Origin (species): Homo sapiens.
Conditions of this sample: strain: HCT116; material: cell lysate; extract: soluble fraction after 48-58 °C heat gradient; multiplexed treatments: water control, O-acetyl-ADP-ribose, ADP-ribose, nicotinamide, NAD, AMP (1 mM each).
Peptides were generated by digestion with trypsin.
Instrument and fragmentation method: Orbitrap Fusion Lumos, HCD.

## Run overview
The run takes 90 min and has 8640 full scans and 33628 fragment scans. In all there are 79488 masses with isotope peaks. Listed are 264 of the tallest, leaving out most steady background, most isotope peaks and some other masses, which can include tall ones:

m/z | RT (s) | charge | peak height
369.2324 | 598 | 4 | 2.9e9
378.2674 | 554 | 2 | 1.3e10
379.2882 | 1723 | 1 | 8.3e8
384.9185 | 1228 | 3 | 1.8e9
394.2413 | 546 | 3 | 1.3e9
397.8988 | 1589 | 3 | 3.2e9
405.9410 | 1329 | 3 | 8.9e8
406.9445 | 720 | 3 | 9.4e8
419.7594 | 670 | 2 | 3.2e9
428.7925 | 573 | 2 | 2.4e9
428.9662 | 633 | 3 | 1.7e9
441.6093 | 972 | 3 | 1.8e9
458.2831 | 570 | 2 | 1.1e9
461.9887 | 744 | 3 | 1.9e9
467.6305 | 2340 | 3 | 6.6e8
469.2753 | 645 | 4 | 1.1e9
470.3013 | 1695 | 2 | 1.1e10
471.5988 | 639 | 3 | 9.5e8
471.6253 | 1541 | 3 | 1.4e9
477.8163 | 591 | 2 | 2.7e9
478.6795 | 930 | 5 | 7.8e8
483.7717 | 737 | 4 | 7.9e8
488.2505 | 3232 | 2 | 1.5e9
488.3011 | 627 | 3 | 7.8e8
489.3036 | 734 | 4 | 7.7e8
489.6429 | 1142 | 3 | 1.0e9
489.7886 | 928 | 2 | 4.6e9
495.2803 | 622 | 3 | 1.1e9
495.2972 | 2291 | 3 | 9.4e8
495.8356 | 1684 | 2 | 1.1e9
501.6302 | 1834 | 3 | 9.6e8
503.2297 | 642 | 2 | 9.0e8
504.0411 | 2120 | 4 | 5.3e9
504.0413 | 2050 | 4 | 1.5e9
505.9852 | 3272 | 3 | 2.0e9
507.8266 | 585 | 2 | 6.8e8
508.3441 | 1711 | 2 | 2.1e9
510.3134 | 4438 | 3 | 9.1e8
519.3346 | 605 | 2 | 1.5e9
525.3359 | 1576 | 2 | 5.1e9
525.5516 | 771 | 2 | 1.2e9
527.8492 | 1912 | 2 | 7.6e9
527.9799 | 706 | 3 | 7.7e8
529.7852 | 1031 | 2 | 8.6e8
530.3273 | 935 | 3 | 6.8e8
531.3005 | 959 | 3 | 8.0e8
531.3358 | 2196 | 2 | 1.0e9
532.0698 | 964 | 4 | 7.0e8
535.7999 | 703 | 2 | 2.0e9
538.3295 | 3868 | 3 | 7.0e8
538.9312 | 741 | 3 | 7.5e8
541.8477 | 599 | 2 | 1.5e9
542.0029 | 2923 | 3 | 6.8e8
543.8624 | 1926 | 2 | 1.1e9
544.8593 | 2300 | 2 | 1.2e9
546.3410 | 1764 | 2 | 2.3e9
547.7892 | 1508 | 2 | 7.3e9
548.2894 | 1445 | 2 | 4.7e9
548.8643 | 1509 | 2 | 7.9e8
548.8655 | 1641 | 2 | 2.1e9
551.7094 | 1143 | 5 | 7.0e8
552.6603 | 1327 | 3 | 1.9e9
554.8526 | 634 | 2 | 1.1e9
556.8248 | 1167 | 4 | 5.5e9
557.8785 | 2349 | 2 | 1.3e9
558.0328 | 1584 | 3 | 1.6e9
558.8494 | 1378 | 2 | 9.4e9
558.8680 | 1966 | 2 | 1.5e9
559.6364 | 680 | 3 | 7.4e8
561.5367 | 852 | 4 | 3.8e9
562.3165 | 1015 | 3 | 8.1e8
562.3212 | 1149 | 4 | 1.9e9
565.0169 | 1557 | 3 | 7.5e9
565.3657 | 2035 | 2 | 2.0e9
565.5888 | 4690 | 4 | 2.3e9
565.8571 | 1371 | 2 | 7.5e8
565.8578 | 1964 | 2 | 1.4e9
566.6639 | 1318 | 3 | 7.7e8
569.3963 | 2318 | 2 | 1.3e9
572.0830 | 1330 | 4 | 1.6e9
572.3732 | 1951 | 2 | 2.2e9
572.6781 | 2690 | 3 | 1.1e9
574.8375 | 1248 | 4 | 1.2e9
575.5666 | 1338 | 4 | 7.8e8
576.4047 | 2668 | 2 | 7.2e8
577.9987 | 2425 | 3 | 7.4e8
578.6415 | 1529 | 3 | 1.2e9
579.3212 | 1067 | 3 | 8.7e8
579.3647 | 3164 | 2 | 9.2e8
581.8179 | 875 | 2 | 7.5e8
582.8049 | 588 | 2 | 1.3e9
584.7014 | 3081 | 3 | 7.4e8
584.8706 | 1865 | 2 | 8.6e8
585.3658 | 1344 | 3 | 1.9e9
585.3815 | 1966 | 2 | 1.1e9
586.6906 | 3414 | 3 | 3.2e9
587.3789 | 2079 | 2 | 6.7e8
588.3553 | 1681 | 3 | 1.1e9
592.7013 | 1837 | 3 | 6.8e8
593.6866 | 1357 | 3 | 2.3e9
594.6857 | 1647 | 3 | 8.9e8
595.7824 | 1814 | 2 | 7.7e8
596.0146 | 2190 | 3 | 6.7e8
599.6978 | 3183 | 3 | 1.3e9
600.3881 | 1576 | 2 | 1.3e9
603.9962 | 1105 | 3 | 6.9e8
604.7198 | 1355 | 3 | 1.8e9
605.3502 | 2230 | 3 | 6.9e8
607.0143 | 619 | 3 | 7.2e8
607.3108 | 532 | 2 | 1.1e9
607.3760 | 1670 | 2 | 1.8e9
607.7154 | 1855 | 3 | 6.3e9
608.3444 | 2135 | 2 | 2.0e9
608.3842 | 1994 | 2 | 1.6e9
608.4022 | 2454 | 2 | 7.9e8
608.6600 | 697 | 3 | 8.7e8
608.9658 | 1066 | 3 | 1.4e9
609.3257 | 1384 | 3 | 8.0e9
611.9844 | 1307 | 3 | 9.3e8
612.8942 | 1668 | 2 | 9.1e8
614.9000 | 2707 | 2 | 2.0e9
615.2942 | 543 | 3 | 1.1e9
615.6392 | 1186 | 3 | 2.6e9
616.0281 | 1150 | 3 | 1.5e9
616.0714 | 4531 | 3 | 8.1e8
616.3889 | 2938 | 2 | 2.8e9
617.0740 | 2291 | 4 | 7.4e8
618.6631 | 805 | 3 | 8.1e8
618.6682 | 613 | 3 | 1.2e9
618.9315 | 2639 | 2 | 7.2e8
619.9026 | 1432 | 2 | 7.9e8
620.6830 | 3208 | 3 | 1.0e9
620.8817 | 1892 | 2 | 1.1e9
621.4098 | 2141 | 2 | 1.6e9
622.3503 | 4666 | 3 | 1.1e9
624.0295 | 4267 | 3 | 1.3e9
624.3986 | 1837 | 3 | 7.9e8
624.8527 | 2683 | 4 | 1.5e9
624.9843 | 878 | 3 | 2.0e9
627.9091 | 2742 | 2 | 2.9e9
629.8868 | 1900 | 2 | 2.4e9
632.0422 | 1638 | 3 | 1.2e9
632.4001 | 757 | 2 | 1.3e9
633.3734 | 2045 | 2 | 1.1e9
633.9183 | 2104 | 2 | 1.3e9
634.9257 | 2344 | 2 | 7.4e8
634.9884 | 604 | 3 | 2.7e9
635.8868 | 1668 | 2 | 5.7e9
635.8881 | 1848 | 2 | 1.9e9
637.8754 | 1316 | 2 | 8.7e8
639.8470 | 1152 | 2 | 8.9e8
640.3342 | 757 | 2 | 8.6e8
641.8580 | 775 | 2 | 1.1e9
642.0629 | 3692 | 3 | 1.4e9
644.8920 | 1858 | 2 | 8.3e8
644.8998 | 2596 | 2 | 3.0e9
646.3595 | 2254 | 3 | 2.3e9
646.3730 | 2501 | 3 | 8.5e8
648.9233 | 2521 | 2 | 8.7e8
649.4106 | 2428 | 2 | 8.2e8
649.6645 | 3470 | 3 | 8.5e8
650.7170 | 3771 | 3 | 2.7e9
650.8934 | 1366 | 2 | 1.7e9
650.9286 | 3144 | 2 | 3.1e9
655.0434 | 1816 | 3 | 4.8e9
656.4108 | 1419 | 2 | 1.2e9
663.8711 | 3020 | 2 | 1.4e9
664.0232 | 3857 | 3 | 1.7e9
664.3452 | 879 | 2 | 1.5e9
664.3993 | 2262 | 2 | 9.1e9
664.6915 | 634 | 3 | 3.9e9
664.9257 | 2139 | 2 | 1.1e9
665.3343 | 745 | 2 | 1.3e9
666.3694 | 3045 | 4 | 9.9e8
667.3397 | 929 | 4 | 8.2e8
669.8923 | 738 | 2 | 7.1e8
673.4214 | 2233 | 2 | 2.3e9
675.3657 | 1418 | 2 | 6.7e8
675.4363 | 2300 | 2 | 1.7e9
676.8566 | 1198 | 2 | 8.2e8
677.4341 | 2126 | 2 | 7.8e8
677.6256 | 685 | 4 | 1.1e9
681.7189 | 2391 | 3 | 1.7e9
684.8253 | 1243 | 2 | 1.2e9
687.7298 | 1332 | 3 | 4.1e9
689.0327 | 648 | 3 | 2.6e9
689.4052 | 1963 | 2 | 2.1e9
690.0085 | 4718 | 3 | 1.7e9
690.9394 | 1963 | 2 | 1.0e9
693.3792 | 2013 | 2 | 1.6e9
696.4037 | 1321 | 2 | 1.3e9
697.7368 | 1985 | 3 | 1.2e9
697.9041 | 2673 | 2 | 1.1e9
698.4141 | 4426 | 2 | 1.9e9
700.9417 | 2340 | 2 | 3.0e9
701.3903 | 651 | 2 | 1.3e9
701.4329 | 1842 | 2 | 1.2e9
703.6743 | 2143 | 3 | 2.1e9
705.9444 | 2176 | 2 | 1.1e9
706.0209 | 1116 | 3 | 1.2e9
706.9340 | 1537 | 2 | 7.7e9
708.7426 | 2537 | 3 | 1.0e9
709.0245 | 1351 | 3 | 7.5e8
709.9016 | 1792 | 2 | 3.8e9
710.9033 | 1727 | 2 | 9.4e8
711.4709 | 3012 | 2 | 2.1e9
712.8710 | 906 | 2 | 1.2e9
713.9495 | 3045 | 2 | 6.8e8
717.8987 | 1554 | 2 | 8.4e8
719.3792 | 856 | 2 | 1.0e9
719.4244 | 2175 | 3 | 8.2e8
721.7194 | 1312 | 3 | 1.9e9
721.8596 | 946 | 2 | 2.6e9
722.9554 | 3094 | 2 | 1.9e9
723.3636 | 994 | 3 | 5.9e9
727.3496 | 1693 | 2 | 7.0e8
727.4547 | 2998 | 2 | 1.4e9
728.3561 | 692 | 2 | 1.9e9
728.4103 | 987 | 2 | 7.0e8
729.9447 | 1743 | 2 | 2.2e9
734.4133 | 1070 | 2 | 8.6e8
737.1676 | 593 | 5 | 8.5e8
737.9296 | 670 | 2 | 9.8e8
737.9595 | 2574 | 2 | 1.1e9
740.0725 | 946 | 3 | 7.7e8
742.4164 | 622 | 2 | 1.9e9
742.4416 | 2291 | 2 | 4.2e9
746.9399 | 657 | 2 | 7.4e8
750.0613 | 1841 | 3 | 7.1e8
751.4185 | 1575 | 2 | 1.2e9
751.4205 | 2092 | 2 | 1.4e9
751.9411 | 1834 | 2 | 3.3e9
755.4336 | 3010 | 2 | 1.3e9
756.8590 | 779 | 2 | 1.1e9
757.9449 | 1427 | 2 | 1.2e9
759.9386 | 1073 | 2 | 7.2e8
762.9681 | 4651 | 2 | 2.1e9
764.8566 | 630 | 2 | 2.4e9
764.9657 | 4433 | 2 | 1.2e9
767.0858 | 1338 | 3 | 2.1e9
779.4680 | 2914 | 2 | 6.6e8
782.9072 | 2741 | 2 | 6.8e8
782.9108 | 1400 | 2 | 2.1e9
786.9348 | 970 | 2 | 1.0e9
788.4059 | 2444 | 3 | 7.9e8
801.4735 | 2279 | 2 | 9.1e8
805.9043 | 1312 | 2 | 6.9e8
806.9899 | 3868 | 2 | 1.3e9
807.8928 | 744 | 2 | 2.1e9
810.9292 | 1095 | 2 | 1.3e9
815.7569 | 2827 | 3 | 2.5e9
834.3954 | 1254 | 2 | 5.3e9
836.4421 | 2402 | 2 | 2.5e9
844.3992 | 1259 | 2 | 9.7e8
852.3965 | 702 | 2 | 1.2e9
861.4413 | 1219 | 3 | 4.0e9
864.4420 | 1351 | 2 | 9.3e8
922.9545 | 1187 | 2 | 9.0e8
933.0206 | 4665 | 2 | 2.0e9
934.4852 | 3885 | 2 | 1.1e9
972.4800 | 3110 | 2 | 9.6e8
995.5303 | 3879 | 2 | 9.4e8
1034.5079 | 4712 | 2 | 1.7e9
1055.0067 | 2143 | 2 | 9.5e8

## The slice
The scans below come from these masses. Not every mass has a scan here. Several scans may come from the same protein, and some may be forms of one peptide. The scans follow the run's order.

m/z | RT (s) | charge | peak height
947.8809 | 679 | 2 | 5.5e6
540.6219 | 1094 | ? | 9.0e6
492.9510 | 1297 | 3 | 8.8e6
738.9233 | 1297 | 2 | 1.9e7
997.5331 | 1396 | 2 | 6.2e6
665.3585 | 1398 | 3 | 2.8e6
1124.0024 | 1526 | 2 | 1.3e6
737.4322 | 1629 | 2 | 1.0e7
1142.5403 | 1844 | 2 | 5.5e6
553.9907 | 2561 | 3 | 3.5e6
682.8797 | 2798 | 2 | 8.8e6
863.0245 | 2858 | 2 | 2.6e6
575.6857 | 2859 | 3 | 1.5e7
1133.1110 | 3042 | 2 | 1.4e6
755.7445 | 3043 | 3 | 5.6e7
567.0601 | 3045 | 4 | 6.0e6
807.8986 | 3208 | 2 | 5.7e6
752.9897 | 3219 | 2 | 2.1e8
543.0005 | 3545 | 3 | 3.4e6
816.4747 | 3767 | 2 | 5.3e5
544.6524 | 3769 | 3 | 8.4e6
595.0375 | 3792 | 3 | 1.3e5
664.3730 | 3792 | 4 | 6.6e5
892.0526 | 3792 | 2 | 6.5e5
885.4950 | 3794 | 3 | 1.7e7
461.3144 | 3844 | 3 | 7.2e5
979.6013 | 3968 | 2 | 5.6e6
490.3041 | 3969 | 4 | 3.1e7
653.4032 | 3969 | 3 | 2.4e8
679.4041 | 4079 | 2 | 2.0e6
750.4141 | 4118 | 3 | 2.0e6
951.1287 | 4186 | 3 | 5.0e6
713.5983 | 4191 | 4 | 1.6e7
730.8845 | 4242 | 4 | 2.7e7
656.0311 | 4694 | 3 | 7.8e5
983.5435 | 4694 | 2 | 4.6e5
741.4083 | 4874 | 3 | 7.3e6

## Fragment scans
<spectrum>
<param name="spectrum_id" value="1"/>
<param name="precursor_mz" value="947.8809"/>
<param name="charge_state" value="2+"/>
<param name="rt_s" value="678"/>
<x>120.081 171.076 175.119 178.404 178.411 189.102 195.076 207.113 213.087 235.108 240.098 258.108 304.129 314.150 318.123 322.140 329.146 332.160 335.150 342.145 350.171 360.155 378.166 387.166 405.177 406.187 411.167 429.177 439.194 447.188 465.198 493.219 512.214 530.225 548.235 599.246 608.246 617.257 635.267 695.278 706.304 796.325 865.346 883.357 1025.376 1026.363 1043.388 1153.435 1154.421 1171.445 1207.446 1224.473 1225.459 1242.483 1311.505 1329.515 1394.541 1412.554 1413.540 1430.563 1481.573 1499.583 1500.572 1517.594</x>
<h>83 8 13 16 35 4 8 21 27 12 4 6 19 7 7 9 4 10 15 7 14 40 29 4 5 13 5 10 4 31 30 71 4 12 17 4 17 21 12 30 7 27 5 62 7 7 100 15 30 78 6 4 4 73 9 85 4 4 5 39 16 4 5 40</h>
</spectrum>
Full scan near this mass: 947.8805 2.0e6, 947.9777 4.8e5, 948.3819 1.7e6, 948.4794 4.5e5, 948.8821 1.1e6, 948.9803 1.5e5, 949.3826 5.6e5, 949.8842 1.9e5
Proposed peptide: (+42.01)-TSFSTSAQC(+57.02)STSDSAC(+57.02)R (99%)
What each peak is:
immonium F	120.08
y1	175.12
int SF-CO	207.11
b2-H2O	213.09
int SF	235.11
int SFS-H2O	304.13
y2-NH3	318.12
int SFS	322.14
y2	335.15
a3	350.17
b3-H2O	360.16
b3	378.17
y3	406.19
b4-H2O	447.19
b4	465.20
y4	493.22
b5-H2O	548.24
y5	608.25
b6-H2O	635.27
y6	695.28
b7-H2O	706.30
y7	796.33
y8-H2O	865.35
y8	883.36
y9-H2O	1025.38
y9-NH3	1026.36
y9	1043.39
y10-H2O	1153.44
y10-NH3	1154.42
y10	1171.45
y11-H2O	1224.47
y11-NH3	1225.46
y11	1242.48
y12-H2O	1311.51
y12	1329.52
y13-H2O	1412.55
y13-NH3	1413.54
y13	1430.56
y14-H2O	1499.58
y14-NH3	1500.57
y14	1517.59

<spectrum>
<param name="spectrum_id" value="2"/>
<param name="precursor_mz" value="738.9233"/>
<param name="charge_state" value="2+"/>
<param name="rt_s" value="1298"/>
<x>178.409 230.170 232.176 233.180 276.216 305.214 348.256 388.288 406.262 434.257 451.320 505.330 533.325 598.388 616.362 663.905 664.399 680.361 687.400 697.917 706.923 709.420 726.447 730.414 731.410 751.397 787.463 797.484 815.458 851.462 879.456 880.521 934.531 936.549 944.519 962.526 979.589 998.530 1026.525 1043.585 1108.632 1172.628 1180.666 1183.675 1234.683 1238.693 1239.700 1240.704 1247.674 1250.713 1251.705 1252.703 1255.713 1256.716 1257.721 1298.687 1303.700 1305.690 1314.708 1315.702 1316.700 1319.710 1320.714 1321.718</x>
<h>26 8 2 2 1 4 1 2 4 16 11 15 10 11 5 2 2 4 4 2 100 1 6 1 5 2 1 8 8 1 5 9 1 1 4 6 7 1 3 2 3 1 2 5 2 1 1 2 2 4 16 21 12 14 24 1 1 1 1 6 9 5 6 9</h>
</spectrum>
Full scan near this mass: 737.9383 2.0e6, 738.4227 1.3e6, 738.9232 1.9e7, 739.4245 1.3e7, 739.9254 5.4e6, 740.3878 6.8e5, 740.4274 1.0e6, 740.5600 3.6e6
Proposed peptide: (+304.21)-EVM(+15.99)AQFK(+304.21) (99%)
What each peak is:
whole tag	305.21
a1	406.26
b1	434.26
y1	451.32
a2	505.33
b2	533.33
y2	598.39
b3-CH4SO	616.36
b3	680.36
b4-CH4SO	687.40
precursor-CH4SO++	706.92
y3-NH3	709.42
y3	726.45
precursor-NH3++	730.41
b4	751.40
y4	797.48
b5-CH4SO	815.46
a5	851.46
b5	879.46
y5-CH4SO	880.52
y5	944.52
b6-CH4SO	962.53
y6-CH4SO	979.59
a6	998.53
b6	1026.53
y6	1043.59

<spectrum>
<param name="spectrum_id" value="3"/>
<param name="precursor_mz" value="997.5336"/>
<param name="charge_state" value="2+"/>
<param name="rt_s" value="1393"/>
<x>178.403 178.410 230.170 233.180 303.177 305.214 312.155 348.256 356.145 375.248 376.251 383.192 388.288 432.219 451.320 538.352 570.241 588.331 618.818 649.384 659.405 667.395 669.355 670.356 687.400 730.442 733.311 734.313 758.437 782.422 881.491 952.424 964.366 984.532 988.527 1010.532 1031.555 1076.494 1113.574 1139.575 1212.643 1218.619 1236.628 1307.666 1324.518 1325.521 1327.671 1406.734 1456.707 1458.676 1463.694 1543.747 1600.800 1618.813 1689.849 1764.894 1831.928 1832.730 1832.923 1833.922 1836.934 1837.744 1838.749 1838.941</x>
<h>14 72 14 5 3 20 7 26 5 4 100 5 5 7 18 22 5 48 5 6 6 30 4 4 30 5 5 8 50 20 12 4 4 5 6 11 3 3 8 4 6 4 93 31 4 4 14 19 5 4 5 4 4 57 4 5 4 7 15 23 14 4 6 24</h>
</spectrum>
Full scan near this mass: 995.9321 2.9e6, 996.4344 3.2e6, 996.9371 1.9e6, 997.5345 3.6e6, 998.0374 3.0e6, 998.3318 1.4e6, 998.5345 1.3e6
Proposed peptide: (+304.21)-APDVAPEEVDESK(+304.21) (99%)
What each peak is:
whole tag	305.21
int PDV	312.16
a1	348.26
int PEE	356.15
b1	376.25
int PDVA	383.19
y1	451.32
y2	538.35
int PEEVD	570.24
b3	588.33
y8++	618.82
y3-H2O	649.38
a4	659.41
y3	667.40
b4	687.40
a5	730.44
b5	758.44
y4	782.42
y5	881.49
b7	984.53
precursor-H2O++	988.53
y6	1010.53
b8	1113.57
y7	1139.58
b9	1212.64
y8-H2O	1218.62
y8	1236.63
y9	1307.67
b10	1327.67
y10	1406.73
b11	1456.71
b12	1543.75
y12-H2O	1600.80
y12	1618.81

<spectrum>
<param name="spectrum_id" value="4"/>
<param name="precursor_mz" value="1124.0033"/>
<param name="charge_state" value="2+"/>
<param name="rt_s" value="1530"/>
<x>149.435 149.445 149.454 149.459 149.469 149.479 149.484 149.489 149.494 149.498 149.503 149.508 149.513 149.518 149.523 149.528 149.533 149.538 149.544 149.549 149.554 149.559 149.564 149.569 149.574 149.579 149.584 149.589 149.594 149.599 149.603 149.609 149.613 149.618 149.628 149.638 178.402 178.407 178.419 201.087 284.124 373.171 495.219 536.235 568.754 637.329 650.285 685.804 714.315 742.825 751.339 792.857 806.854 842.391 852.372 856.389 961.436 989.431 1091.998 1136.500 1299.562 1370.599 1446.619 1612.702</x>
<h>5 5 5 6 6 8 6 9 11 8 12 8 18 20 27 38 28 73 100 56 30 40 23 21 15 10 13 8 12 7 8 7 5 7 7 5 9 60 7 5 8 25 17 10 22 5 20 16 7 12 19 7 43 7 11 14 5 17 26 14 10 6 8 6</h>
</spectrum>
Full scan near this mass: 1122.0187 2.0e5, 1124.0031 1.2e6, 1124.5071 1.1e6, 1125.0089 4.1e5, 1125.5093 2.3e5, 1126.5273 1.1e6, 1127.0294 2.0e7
Proposed peptide: (+304.21)-EEEC(+57.02)HFYAGGQVYPGEA (99%)
What each peak is:
y2-H2O	201.09
y4	373.17
y5	536.24
b8++	685.80
b9++	714.32
b10++	742.83
b11++	806.85
b4	852.37
b12++	856.39
a5	961.44
b5	989.43
b6	1136.50
b7	1299.56
b8	1370.60
b11	1612.70

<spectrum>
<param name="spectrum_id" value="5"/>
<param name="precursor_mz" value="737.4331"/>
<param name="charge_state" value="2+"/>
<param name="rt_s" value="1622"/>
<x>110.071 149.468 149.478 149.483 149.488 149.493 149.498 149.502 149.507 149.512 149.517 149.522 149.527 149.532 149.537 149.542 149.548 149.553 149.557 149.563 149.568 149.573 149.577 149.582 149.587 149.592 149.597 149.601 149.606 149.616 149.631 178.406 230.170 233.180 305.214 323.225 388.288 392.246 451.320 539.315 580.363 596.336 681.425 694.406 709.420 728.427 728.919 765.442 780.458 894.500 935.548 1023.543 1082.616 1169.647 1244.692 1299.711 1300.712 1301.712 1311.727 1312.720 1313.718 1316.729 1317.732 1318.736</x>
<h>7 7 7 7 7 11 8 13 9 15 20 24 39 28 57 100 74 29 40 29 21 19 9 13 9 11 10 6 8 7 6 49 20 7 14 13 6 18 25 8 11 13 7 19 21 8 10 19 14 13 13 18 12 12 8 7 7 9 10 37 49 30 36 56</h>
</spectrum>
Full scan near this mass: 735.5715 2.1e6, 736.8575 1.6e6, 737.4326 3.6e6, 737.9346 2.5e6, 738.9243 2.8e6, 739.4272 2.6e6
Proposed peptide: (+304.21)-SFGLANEK(+304.21) (99%)
What each peak is:
whole tag	305.21
b1	392.25
y1	451.32
b2	539.32
y2	580.36
b3	596.34
a4	681.43
y3	694.41
b4	709.42
precursor-H2O++	728.43
precursor-NH3++	728.92
y4	765.44
b5	780.46
b6	894.50
y6	935.55
b7	1023.54
y7	1082.62

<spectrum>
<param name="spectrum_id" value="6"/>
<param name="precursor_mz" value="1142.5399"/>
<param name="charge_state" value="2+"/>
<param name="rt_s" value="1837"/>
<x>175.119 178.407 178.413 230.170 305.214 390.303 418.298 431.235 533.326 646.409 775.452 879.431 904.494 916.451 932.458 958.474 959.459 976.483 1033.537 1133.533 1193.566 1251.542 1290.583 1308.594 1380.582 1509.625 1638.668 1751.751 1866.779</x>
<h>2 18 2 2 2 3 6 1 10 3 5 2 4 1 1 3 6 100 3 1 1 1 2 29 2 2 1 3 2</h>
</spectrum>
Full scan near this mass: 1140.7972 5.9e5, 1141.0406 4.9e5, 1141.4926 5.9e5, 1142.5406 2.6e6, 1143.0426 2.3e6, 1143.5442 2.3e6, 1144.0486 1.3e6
Proposed peptide: (+304.21)-IDLEEEC(+57.02)DPPSYTAGQR (99%)
What each peak is:
y1	175.12
whole tag	305.21
a1	390.30
b1	418.30
y4	431.24
b2	533.33
b3	646.41
b4	775.45
y8	879.43
b5	904.49
y9-H2O	958.47
y9-NH3	959.46
y9	976.48
b6	1033.54
precursor-H2O++	1133.53
b7	1193.57
y11	1251.54
b8-H2O	1290.58
b8	1308.59
y12	1380.58
y13	1509.63
y14	1638.67
y15	1751.75
y16	1866.78

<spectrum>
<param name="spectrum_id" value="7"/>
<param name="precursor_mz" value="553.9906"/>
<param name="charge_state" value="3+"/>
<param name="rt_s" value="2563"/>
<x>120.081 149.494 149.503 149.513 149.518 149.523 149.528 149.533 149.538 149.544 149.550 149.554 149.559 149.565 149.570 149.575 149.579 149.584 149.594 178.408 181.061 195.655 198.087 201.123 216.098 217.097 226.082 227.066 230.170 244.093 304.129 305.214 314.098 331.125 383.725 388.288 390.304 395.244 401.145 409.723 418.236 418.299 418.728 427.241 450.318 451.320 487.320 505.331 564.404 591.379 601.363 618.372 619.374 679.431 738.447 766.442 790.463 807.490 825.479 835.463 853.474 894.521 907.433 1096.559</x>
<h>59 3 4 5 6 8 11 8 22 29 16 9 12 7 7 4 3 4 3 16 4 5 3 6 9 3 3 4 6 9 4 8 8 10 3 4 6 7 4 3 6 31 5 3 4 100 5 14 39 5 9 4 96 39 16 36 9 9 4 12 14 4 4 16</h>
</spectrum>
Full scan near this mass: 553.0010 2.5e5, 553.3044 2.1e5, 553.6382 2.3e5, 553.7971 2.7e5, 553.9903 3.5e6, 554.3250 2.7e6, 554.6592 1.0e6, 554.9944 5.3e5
Proposed peptide: (+304.21)-ISNFSQDIK(+304.21) (99%)
What each peak is:
immonium F	120.08
int SQ-H2O	198.09
int SQ	216.10
int QD	244.09
whole tag	305.21
int SQD	331.13
a1	390.30
y4-H2O++	395.24
b1	418.30
y1	451.32
b2-H2O	487.32
b2	505.33
y2	564.40
a3	591.38
b3-H2O	601.36
b3	619.37
y3	679.43
a4	738.45
b4	766.44
y4-NH3	790.46
y4	807.49
a5	825.48
b5-H2O	835.46
b5	853.47
y5	894.52
b7	1096.56

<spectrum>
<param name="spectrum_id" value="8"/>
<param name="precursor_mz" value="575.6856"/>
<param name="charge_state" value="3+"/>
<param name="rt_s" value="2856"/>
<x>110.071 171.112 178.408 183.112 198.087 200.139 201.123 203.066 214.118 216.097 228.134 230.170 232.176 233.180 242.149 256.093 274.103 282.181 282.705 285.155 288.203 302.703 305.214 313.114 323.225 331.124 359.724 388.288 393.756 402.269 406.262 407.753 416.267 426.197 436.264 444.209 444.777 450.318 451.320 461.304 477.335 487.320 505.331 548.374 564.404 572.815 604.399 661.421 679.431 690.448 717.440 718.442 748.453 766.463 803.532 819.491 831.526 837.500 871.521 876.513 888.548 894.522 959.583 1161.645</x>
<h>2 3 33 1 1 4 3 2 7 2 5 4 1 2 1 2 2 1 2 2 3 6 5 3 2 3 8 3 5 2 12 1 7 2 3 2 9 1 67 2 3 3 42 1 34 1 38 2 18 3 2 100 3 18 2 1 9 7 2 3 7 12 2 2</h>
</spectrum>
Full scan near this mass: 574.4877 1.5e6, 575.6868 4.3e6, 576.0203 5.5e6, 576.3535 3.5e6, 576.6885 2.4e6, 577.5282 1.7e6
Proposed peptide: (+304.21)-TVVNIGASDLK(+304.21) (99%)
What each peak is:
int IG	171.11
int GAS-H2O	198.09
int NI-CO	200.14
int SD	203.07
int VN	214.12
int GAS	216.10
int NI	228.13
int IGA	242.15
int ASD-H2O	256.09
int ASD	274.10
y2++	282.71
int NIG	285.16
whole tag	305.21
int GASD	331.12
b1	406.26
y1	451.32
a2	477.34
b2-H2O	487.32
b2	505.33
y2	564.40
b3	604.40
y3-H2O	661.42
y3	679.43
a4	690.45
b4	718.44
y4-H2O	748.45
y4	766.46
a5	803.53
y5-H2O	819.49
b5	831.53
y5	837.50
b6-NH3	871.52
y6-H2O	876.51
b6	888.55
y6	894.52
b7	959.58
b9	1161.65

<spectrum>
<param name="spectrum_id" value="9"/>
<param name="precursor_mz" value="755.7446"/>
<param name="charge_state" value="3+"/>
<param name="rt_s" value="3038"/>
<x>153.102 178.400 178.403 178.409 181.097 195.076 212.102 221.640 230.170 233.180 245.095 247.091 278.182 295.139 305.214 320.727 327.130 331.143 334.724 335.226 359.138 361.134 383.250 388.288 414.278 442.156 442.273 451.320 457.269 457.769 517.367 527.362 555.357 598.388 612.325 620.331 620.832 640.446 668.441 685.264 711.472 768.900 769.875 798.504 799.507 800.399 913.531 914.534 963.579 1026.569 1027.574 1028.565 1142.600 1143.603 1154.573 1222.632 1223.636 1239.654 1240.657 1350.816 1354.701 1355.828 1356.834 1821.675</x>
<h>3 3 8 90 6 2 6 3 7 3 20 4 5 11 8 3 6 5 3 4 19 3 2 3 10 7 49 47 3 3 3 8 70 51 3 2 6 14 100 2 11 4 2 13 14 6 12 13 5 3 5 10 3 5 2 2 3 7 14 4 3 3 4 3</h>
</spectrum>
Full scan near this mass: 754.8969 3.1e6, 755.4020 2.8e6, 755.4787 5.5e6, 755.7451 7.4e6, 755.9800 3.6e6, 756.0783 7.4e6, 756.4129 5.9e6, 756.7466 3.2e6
Proposed peptide: (+304.21)-HLIPM(+15.99)NPNDDSLFK(+304.21) (99%)
What each peak is:
int NP	212.10
b1++	221.64
int PM(+15.99)	245.10
b2++	278.18
whole tag	305.21
int PND	327.13
b3++	334.72
int PM(+15.99)N	359.14
b4++	383.25
a1	414.28
int PNDD	442.16
b1	442.27
y1	451.32
y5++	457.27
y5++ isotope	457.77
a2	527.36
b2	555.36
y2	598.39
y8++	620.33
a3	640.45
b3	668.44
int PM(+15.99)NPND	685.26
y3	711.47
y4	798.50
y5	913.53
y5 isotope	914.53
b6	1026.57
y6	1028.57
y7	1142.60
y8-NH3	1222.63
y8-NH3 isotope	1223.64
y8	1239.65

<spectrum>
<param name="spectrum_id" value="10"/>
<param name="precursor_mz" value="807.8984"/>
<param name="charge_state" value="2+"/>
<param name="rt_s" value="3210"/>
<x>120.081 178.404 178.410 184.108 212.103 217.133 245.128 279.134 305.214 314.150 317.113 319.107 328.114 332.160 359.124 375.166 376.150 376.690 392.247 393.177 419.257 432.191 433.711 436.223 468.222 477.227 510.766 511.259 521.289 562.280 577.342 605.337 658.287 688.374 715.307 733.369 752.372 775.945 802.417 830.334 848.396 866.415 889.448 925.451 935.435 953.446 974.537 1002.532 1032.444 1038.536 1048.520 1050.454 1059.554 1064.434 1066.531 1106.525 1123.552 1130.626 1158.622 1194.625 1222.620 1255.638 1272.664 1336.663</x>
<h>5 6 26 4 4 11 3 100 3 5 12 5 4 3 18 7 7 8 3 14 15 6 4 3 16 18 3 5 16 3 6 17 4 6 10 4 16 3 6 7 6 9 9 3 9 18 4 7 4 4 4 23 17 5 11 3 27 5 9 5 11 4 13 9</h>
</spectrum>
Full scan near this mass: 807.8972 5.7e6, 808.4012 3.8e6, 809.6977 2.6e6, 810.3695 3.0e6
Proposed peptide: (+304.21)-NWM(+15.99)NSLGVNPY (99%)
What each peak is:
int NP-CO	184.11
int NP	212.10
y2	279.13
whole tag	305.21
y3-H2O	375.17
y3-NH3	376.15
y3	393.18
b1	419.26
a2	577.34
b2	605.34
b3-CH4SO	688.37
b3	752.37
b4-CH4SO	802.42
b4-H2O	848.40
b4	866.42
b5-CH4SO	889.45
a5	925.45
b5-H2O	935.44
b5	953.45
b6-CH4SO	1002.53
a6	1038.54
b6-H2O	1048.52
b7-CH4SO	1059.55
b6	1066.53
b7-NH3	1106.53
b7	1123.55
b8-CH4SO	1158.62
a8	1194.63
b8	1222.62
b9-CH4SO	1272.66
b9	1336.66

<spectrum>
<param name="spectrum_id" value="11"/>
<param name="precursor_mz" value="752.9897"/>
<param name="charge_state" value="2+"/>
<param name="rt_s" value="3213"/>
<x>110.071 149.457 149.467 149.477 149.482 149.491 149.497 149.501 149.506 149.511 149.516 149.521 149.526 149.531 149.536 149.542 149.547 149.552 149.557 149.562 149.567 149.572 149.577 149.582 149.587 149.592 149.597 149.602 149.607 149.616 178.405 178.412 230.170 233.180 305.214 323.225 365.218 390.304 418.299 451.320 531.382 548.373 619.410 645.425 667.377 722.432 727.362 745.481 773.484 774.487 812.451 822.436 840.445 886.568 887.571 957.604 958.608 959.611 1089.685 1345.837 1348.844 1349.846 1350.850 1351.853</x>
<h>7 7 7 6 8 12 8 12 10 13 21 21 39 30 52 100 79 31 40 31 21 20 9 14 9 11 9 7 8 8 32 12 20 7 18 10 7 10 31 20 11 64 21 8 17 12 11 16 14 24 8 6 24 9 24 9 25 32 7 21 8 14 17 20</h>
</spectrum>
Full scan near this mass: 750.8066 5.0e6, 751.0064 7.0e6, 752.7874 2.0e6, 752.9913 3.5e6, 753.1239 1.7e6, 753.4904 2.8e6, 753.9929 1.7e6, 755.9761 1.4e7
Proposed peptide: (+304.21)-LLNQIAPK(+304.21) (99%)
What each peak is:
whole tag	305.21
a1	390.30
b1	418.30
y1	451.32
b2	531.38
y2	548.37
y3	619.41
b3	645.43
b4	773.48
b5	886.57
b6	957.60

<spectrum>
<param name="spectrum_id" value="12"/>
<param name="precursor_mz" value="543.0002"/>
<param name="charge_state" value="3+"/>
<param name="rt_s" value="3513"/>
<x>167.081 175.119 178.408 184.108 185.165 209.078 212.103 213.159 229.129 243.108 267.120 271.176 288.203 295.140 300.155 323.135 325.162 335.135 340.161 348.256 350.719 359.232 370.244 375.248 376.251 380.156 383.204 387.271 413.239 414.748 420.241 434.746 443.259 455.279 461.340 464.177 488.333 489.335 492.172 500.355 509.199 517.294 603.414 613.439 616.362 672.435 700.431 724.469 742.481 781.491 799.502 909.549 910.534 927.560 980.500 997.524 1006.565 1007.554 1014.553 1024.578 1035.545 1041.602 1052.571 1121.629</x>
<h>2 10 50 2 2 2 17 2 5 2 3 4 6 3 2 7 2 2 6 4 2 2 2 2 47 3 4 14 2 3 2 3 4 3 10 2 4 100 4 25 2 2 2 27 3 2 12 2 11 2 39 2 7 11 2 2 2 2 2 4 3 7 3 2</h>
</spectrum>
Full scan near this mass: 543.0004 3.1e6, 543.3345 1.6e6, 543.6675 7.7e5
Proposed peptide: (+304.21)-AIPNQGEILVIR (99%)
What each peak is:
y1	175.12
int PN-CO	184.11
int LV-CO	185.17
int PN	212.10
int LV	213.16
int NQ	243.11
y2-NH3	271.18
y2	288.20
int GEI	300.16
int PNQ	340.16
a1	348.26
y3-NH3	370.24
b1	376.25
y3	387.27
int GEIL	413.24
y8-H2O++	455.28
a2	461.34
b2	489.34
y4	500.36
y5	613.44
a4	672.44
b4	700.43
y6-H2O	724.47
y6	742.48
y7-H2O	781.49
y7	799.50
y8-H2O	909.55
y8-NH3	910.53
y8	927.56
b7-NH3	997.52
b7	1014.55
y9-NH3	1024.58
y9	1041.60
y10-NH3	1121.63

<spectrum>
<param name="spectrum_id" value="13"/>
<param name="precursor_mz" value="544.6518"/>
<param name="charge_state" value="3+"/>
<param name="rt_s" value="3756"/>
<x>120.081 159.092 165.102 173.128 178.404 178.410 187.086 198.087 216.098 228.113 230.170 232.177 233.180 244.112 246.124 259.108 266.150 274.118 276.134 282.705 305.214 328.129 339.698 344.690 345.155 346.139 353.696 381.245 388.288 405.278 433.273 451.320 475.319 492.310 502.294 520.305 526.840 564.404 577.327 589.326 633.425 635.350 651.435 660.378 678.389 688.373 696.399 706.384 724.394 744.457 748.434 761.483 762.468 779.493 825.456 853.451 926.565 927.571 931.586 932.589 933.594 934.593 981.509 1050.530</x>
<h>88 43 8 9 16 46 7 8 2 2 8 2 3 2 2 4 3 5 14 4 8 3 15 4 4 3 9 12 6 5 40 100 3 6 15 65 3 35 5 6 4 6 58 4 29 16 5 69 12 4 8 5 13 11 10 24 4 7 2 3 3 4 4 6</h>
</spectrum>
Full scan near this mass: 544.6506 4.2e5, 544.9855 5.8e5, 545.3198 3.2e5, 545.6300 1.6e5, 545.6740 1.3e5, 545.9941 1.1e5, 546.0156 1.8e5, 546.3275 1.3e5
Proposed peptide: (+304.21)-QSWFQSLK(+304.21) (99%)
What each peak is:
immonium F	120.08
immonium W	159.09
int QS-H2O	198.09
int QS	216.10
int SW-CO	246.12
int SW	274.12
int FQ	276.13
y2++	282.71
whole tag	305.21
y4-H2O++	381.25
a1	405.28
b1	433.27
y1	451.32
a2	492.31
b2-H2O	502.29
b2	520.31
y2	564.40
y3-H2O	633.43
y3	651.44
a3	678.39
b3-H2O	688.37
b3	706.38
y4-H2O	761.48
y4-NH3	762.47
y4	779.49
a4	825.46
b4	853.45
y5	926.57
b5	981.51
b6-H2O	1050.53

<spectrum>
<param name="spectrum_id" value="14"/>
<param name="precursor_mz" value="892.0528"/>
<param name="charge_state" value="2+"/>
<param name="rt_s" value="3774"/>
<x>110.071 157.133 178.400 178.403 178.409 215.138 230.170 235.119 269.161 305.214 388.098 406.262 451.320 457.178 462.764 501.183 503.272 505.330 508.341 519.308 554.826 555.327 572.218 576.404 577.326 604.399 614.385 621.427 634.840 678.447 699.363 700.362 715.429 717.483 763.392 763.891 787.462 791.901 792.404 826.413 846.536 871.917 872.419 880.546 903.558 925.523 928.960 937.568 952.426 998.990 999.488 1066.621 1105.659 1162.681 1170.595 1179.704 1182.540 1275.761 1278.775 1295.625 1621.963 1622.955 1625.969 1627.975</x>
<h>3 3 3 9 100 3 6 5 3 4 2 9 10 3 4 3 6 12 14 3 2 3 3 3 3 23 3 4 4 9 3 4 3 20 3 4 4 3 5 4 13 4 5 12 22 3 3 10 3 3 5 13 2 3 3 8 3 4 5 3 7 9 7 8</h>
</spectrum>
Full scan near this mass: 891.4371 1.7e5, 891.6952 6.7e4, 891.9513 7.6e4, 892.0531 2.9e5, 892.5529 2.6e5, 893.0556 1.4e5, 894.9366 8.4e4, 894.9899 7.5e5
Proposed peptide: (+304.21)-TVVLYGPAGLGK(+304.21) (99%)
What each peak is:
whole tag	305.21
b1	406.26
y1	451.32
b2	505.33
y2	508.34
a3	576.40
b3	604.40
y3	621.43
y4	678.45
b4	717.48
y6	846.54
b5	880.55
y7	903.56
b6	937.57
y8	1066.62
b8	1105.66
b9	1162.68
y9	1179.70
b10	1275.76
y10	1278.78

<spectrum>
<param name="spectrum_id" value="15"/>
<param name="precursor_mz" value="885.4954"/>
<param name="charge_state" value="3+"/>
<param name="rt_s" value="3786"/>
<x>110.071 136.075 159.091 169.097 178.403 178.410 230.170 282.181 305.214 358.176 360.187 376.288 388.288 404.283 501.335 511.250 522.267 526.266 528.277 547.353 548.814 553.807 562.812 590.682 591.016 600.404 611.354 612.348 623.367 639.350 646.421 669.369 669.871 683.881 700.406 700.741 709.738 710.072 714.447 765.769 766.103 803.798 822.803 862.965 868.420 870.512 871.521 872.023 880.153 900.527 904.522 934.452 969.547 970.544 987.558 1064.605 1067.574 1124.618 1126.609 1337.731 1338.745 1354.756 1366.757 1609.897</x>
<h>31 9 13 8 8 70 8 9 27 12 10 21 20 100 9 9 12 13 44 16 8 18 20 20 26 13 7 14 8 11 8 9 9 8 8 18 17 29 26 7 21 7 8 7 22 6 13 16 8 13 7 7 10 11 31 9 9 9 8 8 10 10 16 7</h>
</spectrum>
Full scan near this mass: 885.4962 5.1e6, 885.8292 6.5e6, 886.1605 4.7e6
Proposed peptide: (+304.21)-VPVNWSHVNK(+304.21)PPYPALGGN (99%)
What each peak is:
immonium H	110.07
immonium Y	136.08
immonium W	159.09
int PA	169.10
int PAL	282.18
whole tag	305.21
int PPY	358.18
y4	360.19
a1	376.29
b1	404.28
b2	501.34
y6-NH3	511.25
int PPYPA	526.27
y6	528.28
int NK(+304.21)	547.35
b7-H2O++	553.81
b7++	562.81
b3	600.40
b8++	612.35
int PPYPAL	639.35
int VNK(+304.21)	646.42
b9++	669.37
b9++ isotope	669.87
b4	714.45
y9-NH3	868.42
b5	900.53
b6-H2O	969.55
b6-H2O isotope	970.54
b6	987.56
b7	1124.62
b9	1337.73
b9 isotope	1338.75

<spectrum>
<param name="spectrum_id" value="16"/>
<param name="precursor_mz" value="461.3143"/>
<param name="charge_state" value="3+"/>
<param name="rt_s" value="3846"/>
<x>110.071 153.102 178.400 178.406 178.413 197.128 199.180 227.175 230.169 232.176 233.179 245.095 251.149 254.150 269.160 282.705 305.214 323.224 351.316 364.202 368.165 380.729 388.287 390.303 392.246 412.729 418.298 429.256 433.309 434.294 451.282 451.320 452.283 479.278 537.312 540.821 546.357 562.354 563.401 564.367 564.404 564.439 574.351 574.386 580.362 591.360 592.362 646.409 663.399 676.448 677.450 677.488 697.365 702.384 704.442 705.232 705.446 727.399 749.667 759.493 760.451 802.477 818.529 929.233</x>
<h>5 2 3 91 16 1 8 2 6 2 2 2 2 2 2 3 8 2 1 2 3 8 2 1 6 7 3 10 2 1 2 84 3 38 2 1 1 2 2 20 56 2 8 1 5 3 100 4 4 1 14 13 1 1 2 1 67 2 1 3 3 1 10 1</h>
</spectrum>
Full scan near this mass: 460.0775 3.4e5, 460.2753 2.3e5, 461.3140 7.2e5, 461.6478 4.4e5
Proposed peptide: unassigned

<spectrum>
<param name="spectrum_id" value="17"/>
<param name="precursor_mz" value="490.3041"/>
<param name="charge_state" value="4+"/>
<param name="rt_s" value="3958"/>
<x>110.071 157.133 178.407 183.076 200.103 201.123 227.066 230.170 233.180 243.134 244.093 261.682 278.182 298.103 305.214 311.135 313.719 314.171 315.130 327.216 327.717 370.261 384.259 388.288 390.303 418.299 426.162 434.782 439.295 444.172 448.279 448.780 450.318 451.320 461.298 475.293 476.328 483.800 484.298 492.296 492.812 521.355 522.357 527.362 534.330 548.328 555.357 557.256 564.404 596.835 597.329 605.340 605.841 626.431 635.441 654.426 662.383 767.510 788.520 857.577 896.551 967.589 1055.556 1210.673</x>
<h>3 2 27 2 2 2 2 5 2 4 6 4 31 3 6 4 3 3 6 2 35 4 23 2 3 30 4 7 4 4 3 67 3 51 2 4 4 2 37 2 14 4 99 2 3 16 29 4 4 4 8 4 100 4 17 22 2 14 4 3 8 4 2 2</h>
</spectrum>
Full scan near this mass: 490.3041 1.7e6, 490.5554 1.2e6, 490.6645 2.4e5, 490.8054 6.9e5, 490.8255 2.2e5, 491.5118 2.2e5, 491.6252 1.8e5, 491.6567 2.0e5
Proposed peptide: (+304.21)-IHVLEAQDLIAK(+304.21) (99%)
What each peak is:
immonium H	110.07
int AQ	200.10
int LE	243.13
int QD	244.09
y2++	261.68
b2++	278.18
whole tag	305.21
int LEA	314.17
int AQD	315.13
b3++	327.72
b4++	384.26
a1	390.30
b1	418.30
int EAQD	444.17
b5++	448.78
y1	451.32
b6-H2O++	475.29
b6++	484.30
y2	522.36
a2	527.36
b7++	548.33
b2	555.36
b8-H2O++	596.84
b8-NH3++	597.33
b8++	605.84
a3	626.43
y3	635.44
b3	654.43
b9++	662.38
b4	767.51
b5	896.55
b6	967.59
b8	1210.67

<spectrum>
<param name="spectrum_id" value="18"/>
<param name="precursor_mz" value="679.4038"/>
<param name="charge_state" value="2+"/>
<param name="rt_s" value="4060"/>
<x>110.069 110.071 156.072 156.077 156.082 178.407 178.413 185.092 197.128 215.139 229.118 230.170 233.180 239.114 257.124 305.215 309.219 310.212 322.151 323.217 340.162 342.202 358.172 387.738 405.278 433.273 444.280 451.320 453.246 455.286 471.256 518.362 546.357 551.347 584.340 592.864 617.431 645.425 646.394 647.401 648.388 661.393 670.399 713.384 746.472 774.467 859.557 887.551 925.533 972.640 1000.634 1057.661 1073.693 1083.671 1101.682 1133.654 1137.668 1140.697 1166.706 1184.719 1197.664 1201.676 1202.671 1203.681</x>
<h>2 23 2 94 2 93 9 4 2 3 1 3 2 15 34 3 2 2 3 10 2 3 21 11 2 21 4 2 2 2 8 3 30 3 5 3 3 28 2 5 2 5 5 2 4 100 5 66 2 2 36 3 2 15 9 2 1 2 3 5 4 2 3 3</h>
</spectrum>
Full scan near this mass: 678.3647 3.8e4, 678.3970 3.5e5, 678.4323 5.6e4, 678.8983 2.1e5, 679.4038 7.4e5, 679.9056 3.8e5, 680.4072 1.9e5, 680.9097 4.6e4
Proposed peptide: (+304.21)-QLVEILTTH (99%)
What each peak is:
immonium H	110.07
y1	156.08
int LT-H2O	197.13
int LT	215.14
int VE	229.12
y2-H2O	239.11
y2	257.12
whole tag	305.22
y3-H2O	340.16
int LVE	342.20
y3	358.17
a1	405.28
b1	433.27
y4-H2O	453.25
int LVEI	455.29
y4	471.26
a2	518.36
b2	546.36
y5	584.34
a3	617.43
b3	645.43
precursor-H2O++	670.40
y6	713.38
a4	746.47
b4	774.47
a5	859.56
b5	887.55
y8	925.53
a6	972.64
b6	1000.63
a7	1073.69
b7-H2O	1083.67
b7	1101.68
b8-H2O	1184.72

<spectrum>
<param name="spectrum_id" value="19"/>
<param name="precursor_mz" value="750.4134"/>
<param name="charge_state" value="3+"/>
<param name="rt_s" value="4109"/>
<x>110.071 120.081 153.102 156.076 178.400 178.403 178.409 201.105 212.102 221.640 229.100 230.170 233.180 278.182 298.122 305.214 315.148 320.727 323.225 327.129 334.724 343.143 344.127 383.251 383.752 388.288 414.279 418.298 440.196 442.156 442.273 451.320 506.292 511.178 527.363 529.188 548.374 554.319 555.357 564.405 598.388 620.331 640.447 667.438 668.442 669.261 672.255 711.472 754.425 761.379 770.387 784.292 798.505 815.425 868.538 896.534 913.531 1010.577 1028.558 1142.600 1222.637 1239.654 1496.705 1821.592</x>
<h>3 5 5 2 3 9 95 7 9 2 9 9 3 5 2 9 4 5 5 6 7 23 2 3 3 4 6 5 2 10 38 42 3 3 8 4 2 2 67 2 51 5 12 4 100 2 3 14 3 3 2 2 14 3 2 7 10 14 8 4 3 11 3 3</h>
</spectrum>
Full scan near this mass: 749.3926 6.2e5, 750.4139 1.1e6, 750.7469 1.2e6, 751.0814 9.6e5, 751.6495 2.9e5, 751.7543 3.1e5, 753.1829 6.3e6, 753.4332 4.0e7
Against scan 9, the neutral mass is about 15.99 Da lighter. Recurring here: that scan's y2, y3, y4, y5, y6, y7, y8 and y8++. Moved by the same mass: scan 9's b6 to 1010.58.
Proposed peptide: (+304.21)-HLIPMNPNDDSLFK(+304.21) (99%)
What each peak is:
immonium H	110.07
immonium F	120.08
int PM-CO	201.11
int NP	212.10
b1++	221.64
int PM	229.10
b2++	278.18
whole tag	305.21
int PND	327.13
b3++	334.72
int PMN	343.14
b4++	383.25
a1	414.28
int PMNP	440.20
int PNDD	442.16
b1	442.27
y1	451.32
a2	527.36
int PNDDS	529.19
b7++	554.32
b2	555.36
y2	598.39
y8++	620.33
a3	640.45
b3	668.44
int PMNPND	669.26
y3	711.47
y4	798.51
a5	868.54
b5	896.53
y5	913.53
b6	1010.58
y6	1028.56
y7	1142.60
y8-NH3	1222.64
y8	1239.65

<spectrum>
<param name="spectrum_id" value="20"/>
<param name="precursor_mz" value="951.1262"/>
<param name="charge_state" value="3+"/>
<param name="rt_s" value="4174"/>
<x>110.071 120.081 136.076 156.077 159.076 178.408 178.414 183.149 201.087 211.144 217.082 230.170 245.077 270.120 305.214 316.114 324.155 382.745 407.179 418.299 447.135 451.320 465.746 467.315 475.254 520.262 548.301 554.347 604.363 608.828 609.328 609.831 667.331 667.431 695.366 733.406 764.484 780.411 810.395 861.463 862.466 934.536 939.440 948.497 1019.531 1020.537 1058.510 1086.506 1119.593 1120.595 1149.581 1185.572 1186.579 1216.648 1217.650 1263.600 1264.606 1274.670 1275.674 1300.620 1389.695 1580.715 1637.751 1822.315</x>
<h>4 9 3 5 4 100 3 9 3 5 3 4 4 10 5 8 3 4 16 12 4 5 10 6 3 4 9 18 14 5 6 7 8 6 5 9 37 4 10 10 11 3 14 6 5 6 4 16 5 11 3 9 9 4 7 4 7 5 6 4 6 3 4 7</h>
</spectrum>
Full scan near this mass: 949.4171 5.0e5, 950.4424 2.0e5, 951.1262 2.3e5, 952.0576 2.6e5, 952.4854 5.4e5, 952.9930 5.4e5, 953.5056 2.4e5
Proposed peptide: (+304.21)-IGEEQSAEDAEDGPPELLFIHGGH (99%)
What each peak is:
immonium H	110.07
immonium F	120.08
y1	156.08
y3	270.12
whole tag	305.21
int GEE	316.11
int PPE	324.16
y4	407.18
b1	418.30
y5	520.26
b3	604.36
y11++	608.83
y11++ isotope	609.33
y11++ 2nd isotope	609.83
y6	667.33
b4	733.41
y7	780.41
b5	861.46
b5 isotope	862.47
b6	948.50
b7	1019.53
b7 isotope	1020.54
y10	1119.59
y11	1216.65
b9	1263.60

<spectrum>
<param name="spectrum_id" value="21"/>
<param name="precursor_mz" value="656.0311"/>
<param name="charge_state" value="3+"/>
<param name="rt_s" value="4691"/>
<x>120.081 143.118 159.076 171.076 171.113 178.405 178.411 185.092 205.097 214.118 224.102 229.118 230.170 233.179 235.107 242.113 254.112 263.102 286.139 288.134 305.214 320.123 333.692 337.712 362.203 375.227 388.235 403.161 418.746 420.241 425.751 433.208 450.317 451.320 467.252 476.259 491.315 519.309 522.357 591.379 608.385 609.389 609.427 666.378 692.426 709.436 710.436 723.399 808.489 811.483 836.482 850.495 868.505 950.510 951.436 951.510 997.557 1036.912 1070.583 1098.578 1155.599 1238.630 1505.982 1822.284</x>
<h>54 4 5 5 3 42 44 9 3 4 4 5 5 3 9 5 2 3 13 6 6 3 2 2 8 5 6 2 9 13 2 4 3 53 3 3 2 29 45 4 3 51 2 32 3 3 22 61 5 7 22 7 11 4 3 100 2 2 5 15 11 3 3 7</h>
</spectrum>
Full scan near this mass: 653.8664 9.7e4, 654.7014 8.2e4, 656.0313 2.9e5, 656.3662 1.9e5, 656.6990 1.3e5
Proposed peptide: (+304.21)-DVFGLDFGTTSAK(+304.21) (99%)
What each peak is:
immonium F	120.08
int GL-CO	143.12
int GT	159.08
int GL	171.11
int FG	205.10
int LD	229.12
int DF-CO	235.11
int DF	263.10
int GLD	286.14
whole tag	305.21
int DFG	320.12
b1	420.24
y6-H2O++	425.75
int FGLD	433.21
y1	451.32
a2	491.32
b2	519.31
y2	522.36
y3-H2O	591.38
y3	609.39
b3	666.38
y4-H2O	692.43
y4	710.44
b4	723.40
a5	808.49
y5	811.48
b5	836.48
y6-H2O	850.50
y6	868.51
b6	951.51
y7-H2O	997.56
a7	1070.58
b7	1098.58
b8	1155.60
b9-H2O	1238.63

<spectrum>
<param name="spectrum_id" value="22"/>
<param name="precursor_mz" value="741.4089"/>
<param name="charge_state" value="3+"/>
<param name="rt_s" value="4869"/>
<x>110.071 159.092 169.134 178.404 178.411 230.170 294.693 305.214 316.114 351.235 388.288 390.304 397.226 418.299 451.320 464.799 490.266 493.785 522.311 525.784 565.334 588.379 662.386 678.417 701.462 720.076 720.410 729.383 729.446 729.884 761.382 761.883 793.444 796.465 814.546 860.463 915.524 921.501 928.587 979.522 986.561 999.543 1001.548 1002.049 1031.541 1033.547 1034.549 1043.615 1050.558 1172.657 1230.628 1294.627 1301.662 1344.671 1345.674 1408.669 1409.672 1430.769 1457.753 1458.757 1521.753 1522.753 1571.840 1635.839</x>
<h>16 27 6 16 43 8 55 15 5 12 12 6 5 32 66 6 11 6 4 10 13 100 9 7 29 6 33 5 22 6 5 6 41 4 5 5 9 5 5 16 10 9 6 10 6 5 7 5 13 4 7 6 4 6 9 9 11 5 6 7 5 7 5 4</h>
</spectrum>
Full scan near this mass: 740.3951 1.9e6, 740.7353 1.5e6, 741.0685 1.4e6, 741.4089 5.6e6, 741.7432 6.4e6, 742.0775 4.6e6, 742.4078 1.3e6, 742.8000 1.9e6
Proposed peptide: (+304.21)-LM(+15.99)LDWAEDNLIHK(+304.21) (99%)
What each peak is:
immonium H	110.07
immonium W	159.09
y2++	294.69
whole tag	305.21
int AED	316.11
y3++	351.24
a1	390.30
b1	418.30
y1	451.32
y5++	464.80
y6++	522.31
b2	565.33
y2	588.38
b3	678.42
y3	701.46
precursor-CH4SO+++	720.08
b4-CH4SO	729.45
b4	793.44
y4	814.55
b5-CH4SO	915.52
y5	928.59
b5	979.52
b6-CH4SO	986.56
y6	1043.62
b6	1050.56
y7	1172.66
b8-CH4SO	1230.63
b8	1294.63
b9-CH4SO	1344.67
b9-CH4SO isotope	1345.67
b9	1408.67
b9 isotope	1409.67
b10-CH4SO	1457.75
b10-CH4SO isotope	1458.76
b10	1521.75
b10 isotope	1522.75

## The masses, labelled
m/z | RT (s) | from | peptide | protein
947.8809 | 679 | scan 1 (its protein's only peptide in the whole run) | (+42.01)-TSFSTSAQC(+57.02)STSDSAC(+57.02)R | MDM4 (rests on one peptide)
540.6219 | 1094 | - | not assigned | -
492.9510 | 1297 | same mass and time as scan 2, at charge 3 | (+304.21)-EVM(+15.99)AQFK(+304.21) | NLRP2
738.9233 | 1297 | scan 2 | (+304.21)-EVM(+15.99)AQFK(+304.21) | NLRP2
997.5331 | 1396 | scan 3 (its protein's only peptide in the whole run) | (+304.21)-APDVAPEEVDESK(+304.21) | PPP1R9B (rests on one peptide)
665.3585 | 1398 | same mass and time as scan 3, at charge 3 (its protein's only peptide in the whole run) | (+304.21)-APDVAPEEVDESK(+304.21) | PPP1R9B (rests on one peptide)
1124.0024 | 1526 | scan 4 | (+304.21)-EEEC(+57.02)HFYAGGQVYPGEA | PRDX4
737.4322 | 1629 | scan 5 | (+304.21)-SFGLANEK(+304.21) | NLRP2
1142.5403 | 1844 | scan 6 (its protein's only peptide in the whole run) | (+304.21)-IDLEEEC(+57.02)DPPSYTAGQR | BRF1 (rests on one peptide)
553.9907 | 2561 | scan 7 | (+304.21)-ISNFSQDIK(+304.21) | PLS1
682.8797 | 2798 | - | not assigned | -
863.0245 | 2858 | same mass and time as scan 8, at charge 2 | (+304.21)-TVVNIGASDLK(+304.21) | PLS1
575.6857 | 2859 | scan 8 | (+304.21)-TVVNIGASDLK(+304.21) | PLS1
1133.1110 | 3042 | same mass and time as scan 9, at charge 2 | (+304.21)-HLIPM(+15.99)NPNDDSLFK(+304.21) | PLS1
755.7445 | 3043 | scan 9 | (+304.21)-HLIPM(+15.99)NPNDDSLFK(+304.21) | PLS1
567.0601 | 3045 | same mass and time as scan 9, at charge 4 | (+304.21)-HLIPM(+15.99)NPNDDSLFK(+304.21) | PLS1
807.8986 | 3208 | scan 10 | (+304.21)-NWM(+15.99)NSLGVNPY | PLS1
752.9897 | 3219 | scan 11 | (+304.21)-LLNQIAPK(+304.21) | PLS1 (or a close relative)
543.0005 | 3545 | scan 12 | (+304.21)-AIPNQGEILVIR | DNM2
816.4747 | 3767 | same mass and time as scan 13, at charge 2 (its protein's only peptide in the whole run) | (+304.21)-QSWFQSLK(+304.21) | FAM185A (rests on one peptide)
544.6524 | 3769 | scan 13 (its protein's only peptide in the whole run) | (+304.21)-QSWFQSLK(+304.21) | FAM185A (rests on one peptide)
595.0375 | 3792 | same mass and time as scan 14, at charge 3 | (+304.21)-TVVLYGPAGLGK(+304.21) | NLRP2
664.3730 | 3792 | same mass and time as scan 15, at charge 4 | (+304.21)-VPVNWSHVNK(+304.21)PPYPALGGN | PLS1
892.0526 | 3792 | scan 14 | (+304.21)-TVVLYGPAGLGK(+304.21) | NLRP2
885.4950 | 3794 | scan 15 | (+304.21)-VPVNWSHVNK(+304.21)PPYPALGGN | PLS1
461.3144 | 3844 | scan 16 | not assigned | -
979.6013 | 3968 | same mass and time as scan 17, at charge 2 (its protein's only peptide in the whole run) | (+304.21)-IHVLEAQDLIAK(+304.21) | ESYT1 (rests on one peptide)
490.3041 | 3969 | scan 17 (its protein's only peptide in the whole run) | (+304.21)-IHVLEAQDLIAK(+304.21) | ESYT1 (rests on one peptide)
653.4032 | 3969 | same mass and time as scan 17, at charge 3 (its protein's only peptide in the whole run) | (+304.21)-IHVLEAQDLIAK(+304.21) | ESYT1 (rests on one peptide)
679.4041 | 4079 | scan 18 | (+304.21)-QLVEILTTH | NLRP2
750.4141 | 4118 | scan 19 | (+304.21)-HLIPMNPNDDSLFK(+304.21) | PLS1
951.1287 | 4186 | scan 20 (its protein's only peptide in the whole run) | (+304.21)-IGEEQSAEDAEDGPPELLFIHGGH | RBBP7 (rests on one peptide)
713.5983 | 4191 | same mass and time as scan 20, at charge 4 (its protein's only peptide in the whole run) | (+304.21)-IGEEQSAEDAEDGPPELLFIHGGH | RBBP7 (rests on one peptide)
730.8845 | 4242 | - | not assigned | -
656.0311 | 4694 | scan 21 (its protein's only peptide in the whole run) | (+304.21)-DVFGLDFGTTSAK(+304.21) | LZTR1 (rests on one peptide)
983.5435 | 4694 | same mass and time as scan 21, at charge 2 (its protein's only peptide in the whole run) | (+304.21)-DVFGLDFGTTSAK(+304.21) | LZTR1 (rests on one peptide)
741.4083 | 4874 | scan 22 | (+304.21)-LM(+15.99)LDWAEDNLIHK(+304.21) | NLRP2

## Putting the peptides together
- Scans 2, 5, 14, 18 and 22: 5 peptides of NACHT, LRR and PYD domains-containing protein 2 (NLRP2, Q9NX02). These scans cover residues 54-62, 208-219, 226-238, 557-564 and 620-626 of its 1062 residues.
- Scans 7, 8, 9, 10, 11, 15 and 19: 6 peptides of Plastin-1 (PLS1, Q14651). These scans cover residues 144-157, 209-219, 288-296, 304-311, 403-413 and 436-454 of its 629 residues. 1 of the peptides could also come from a close relative.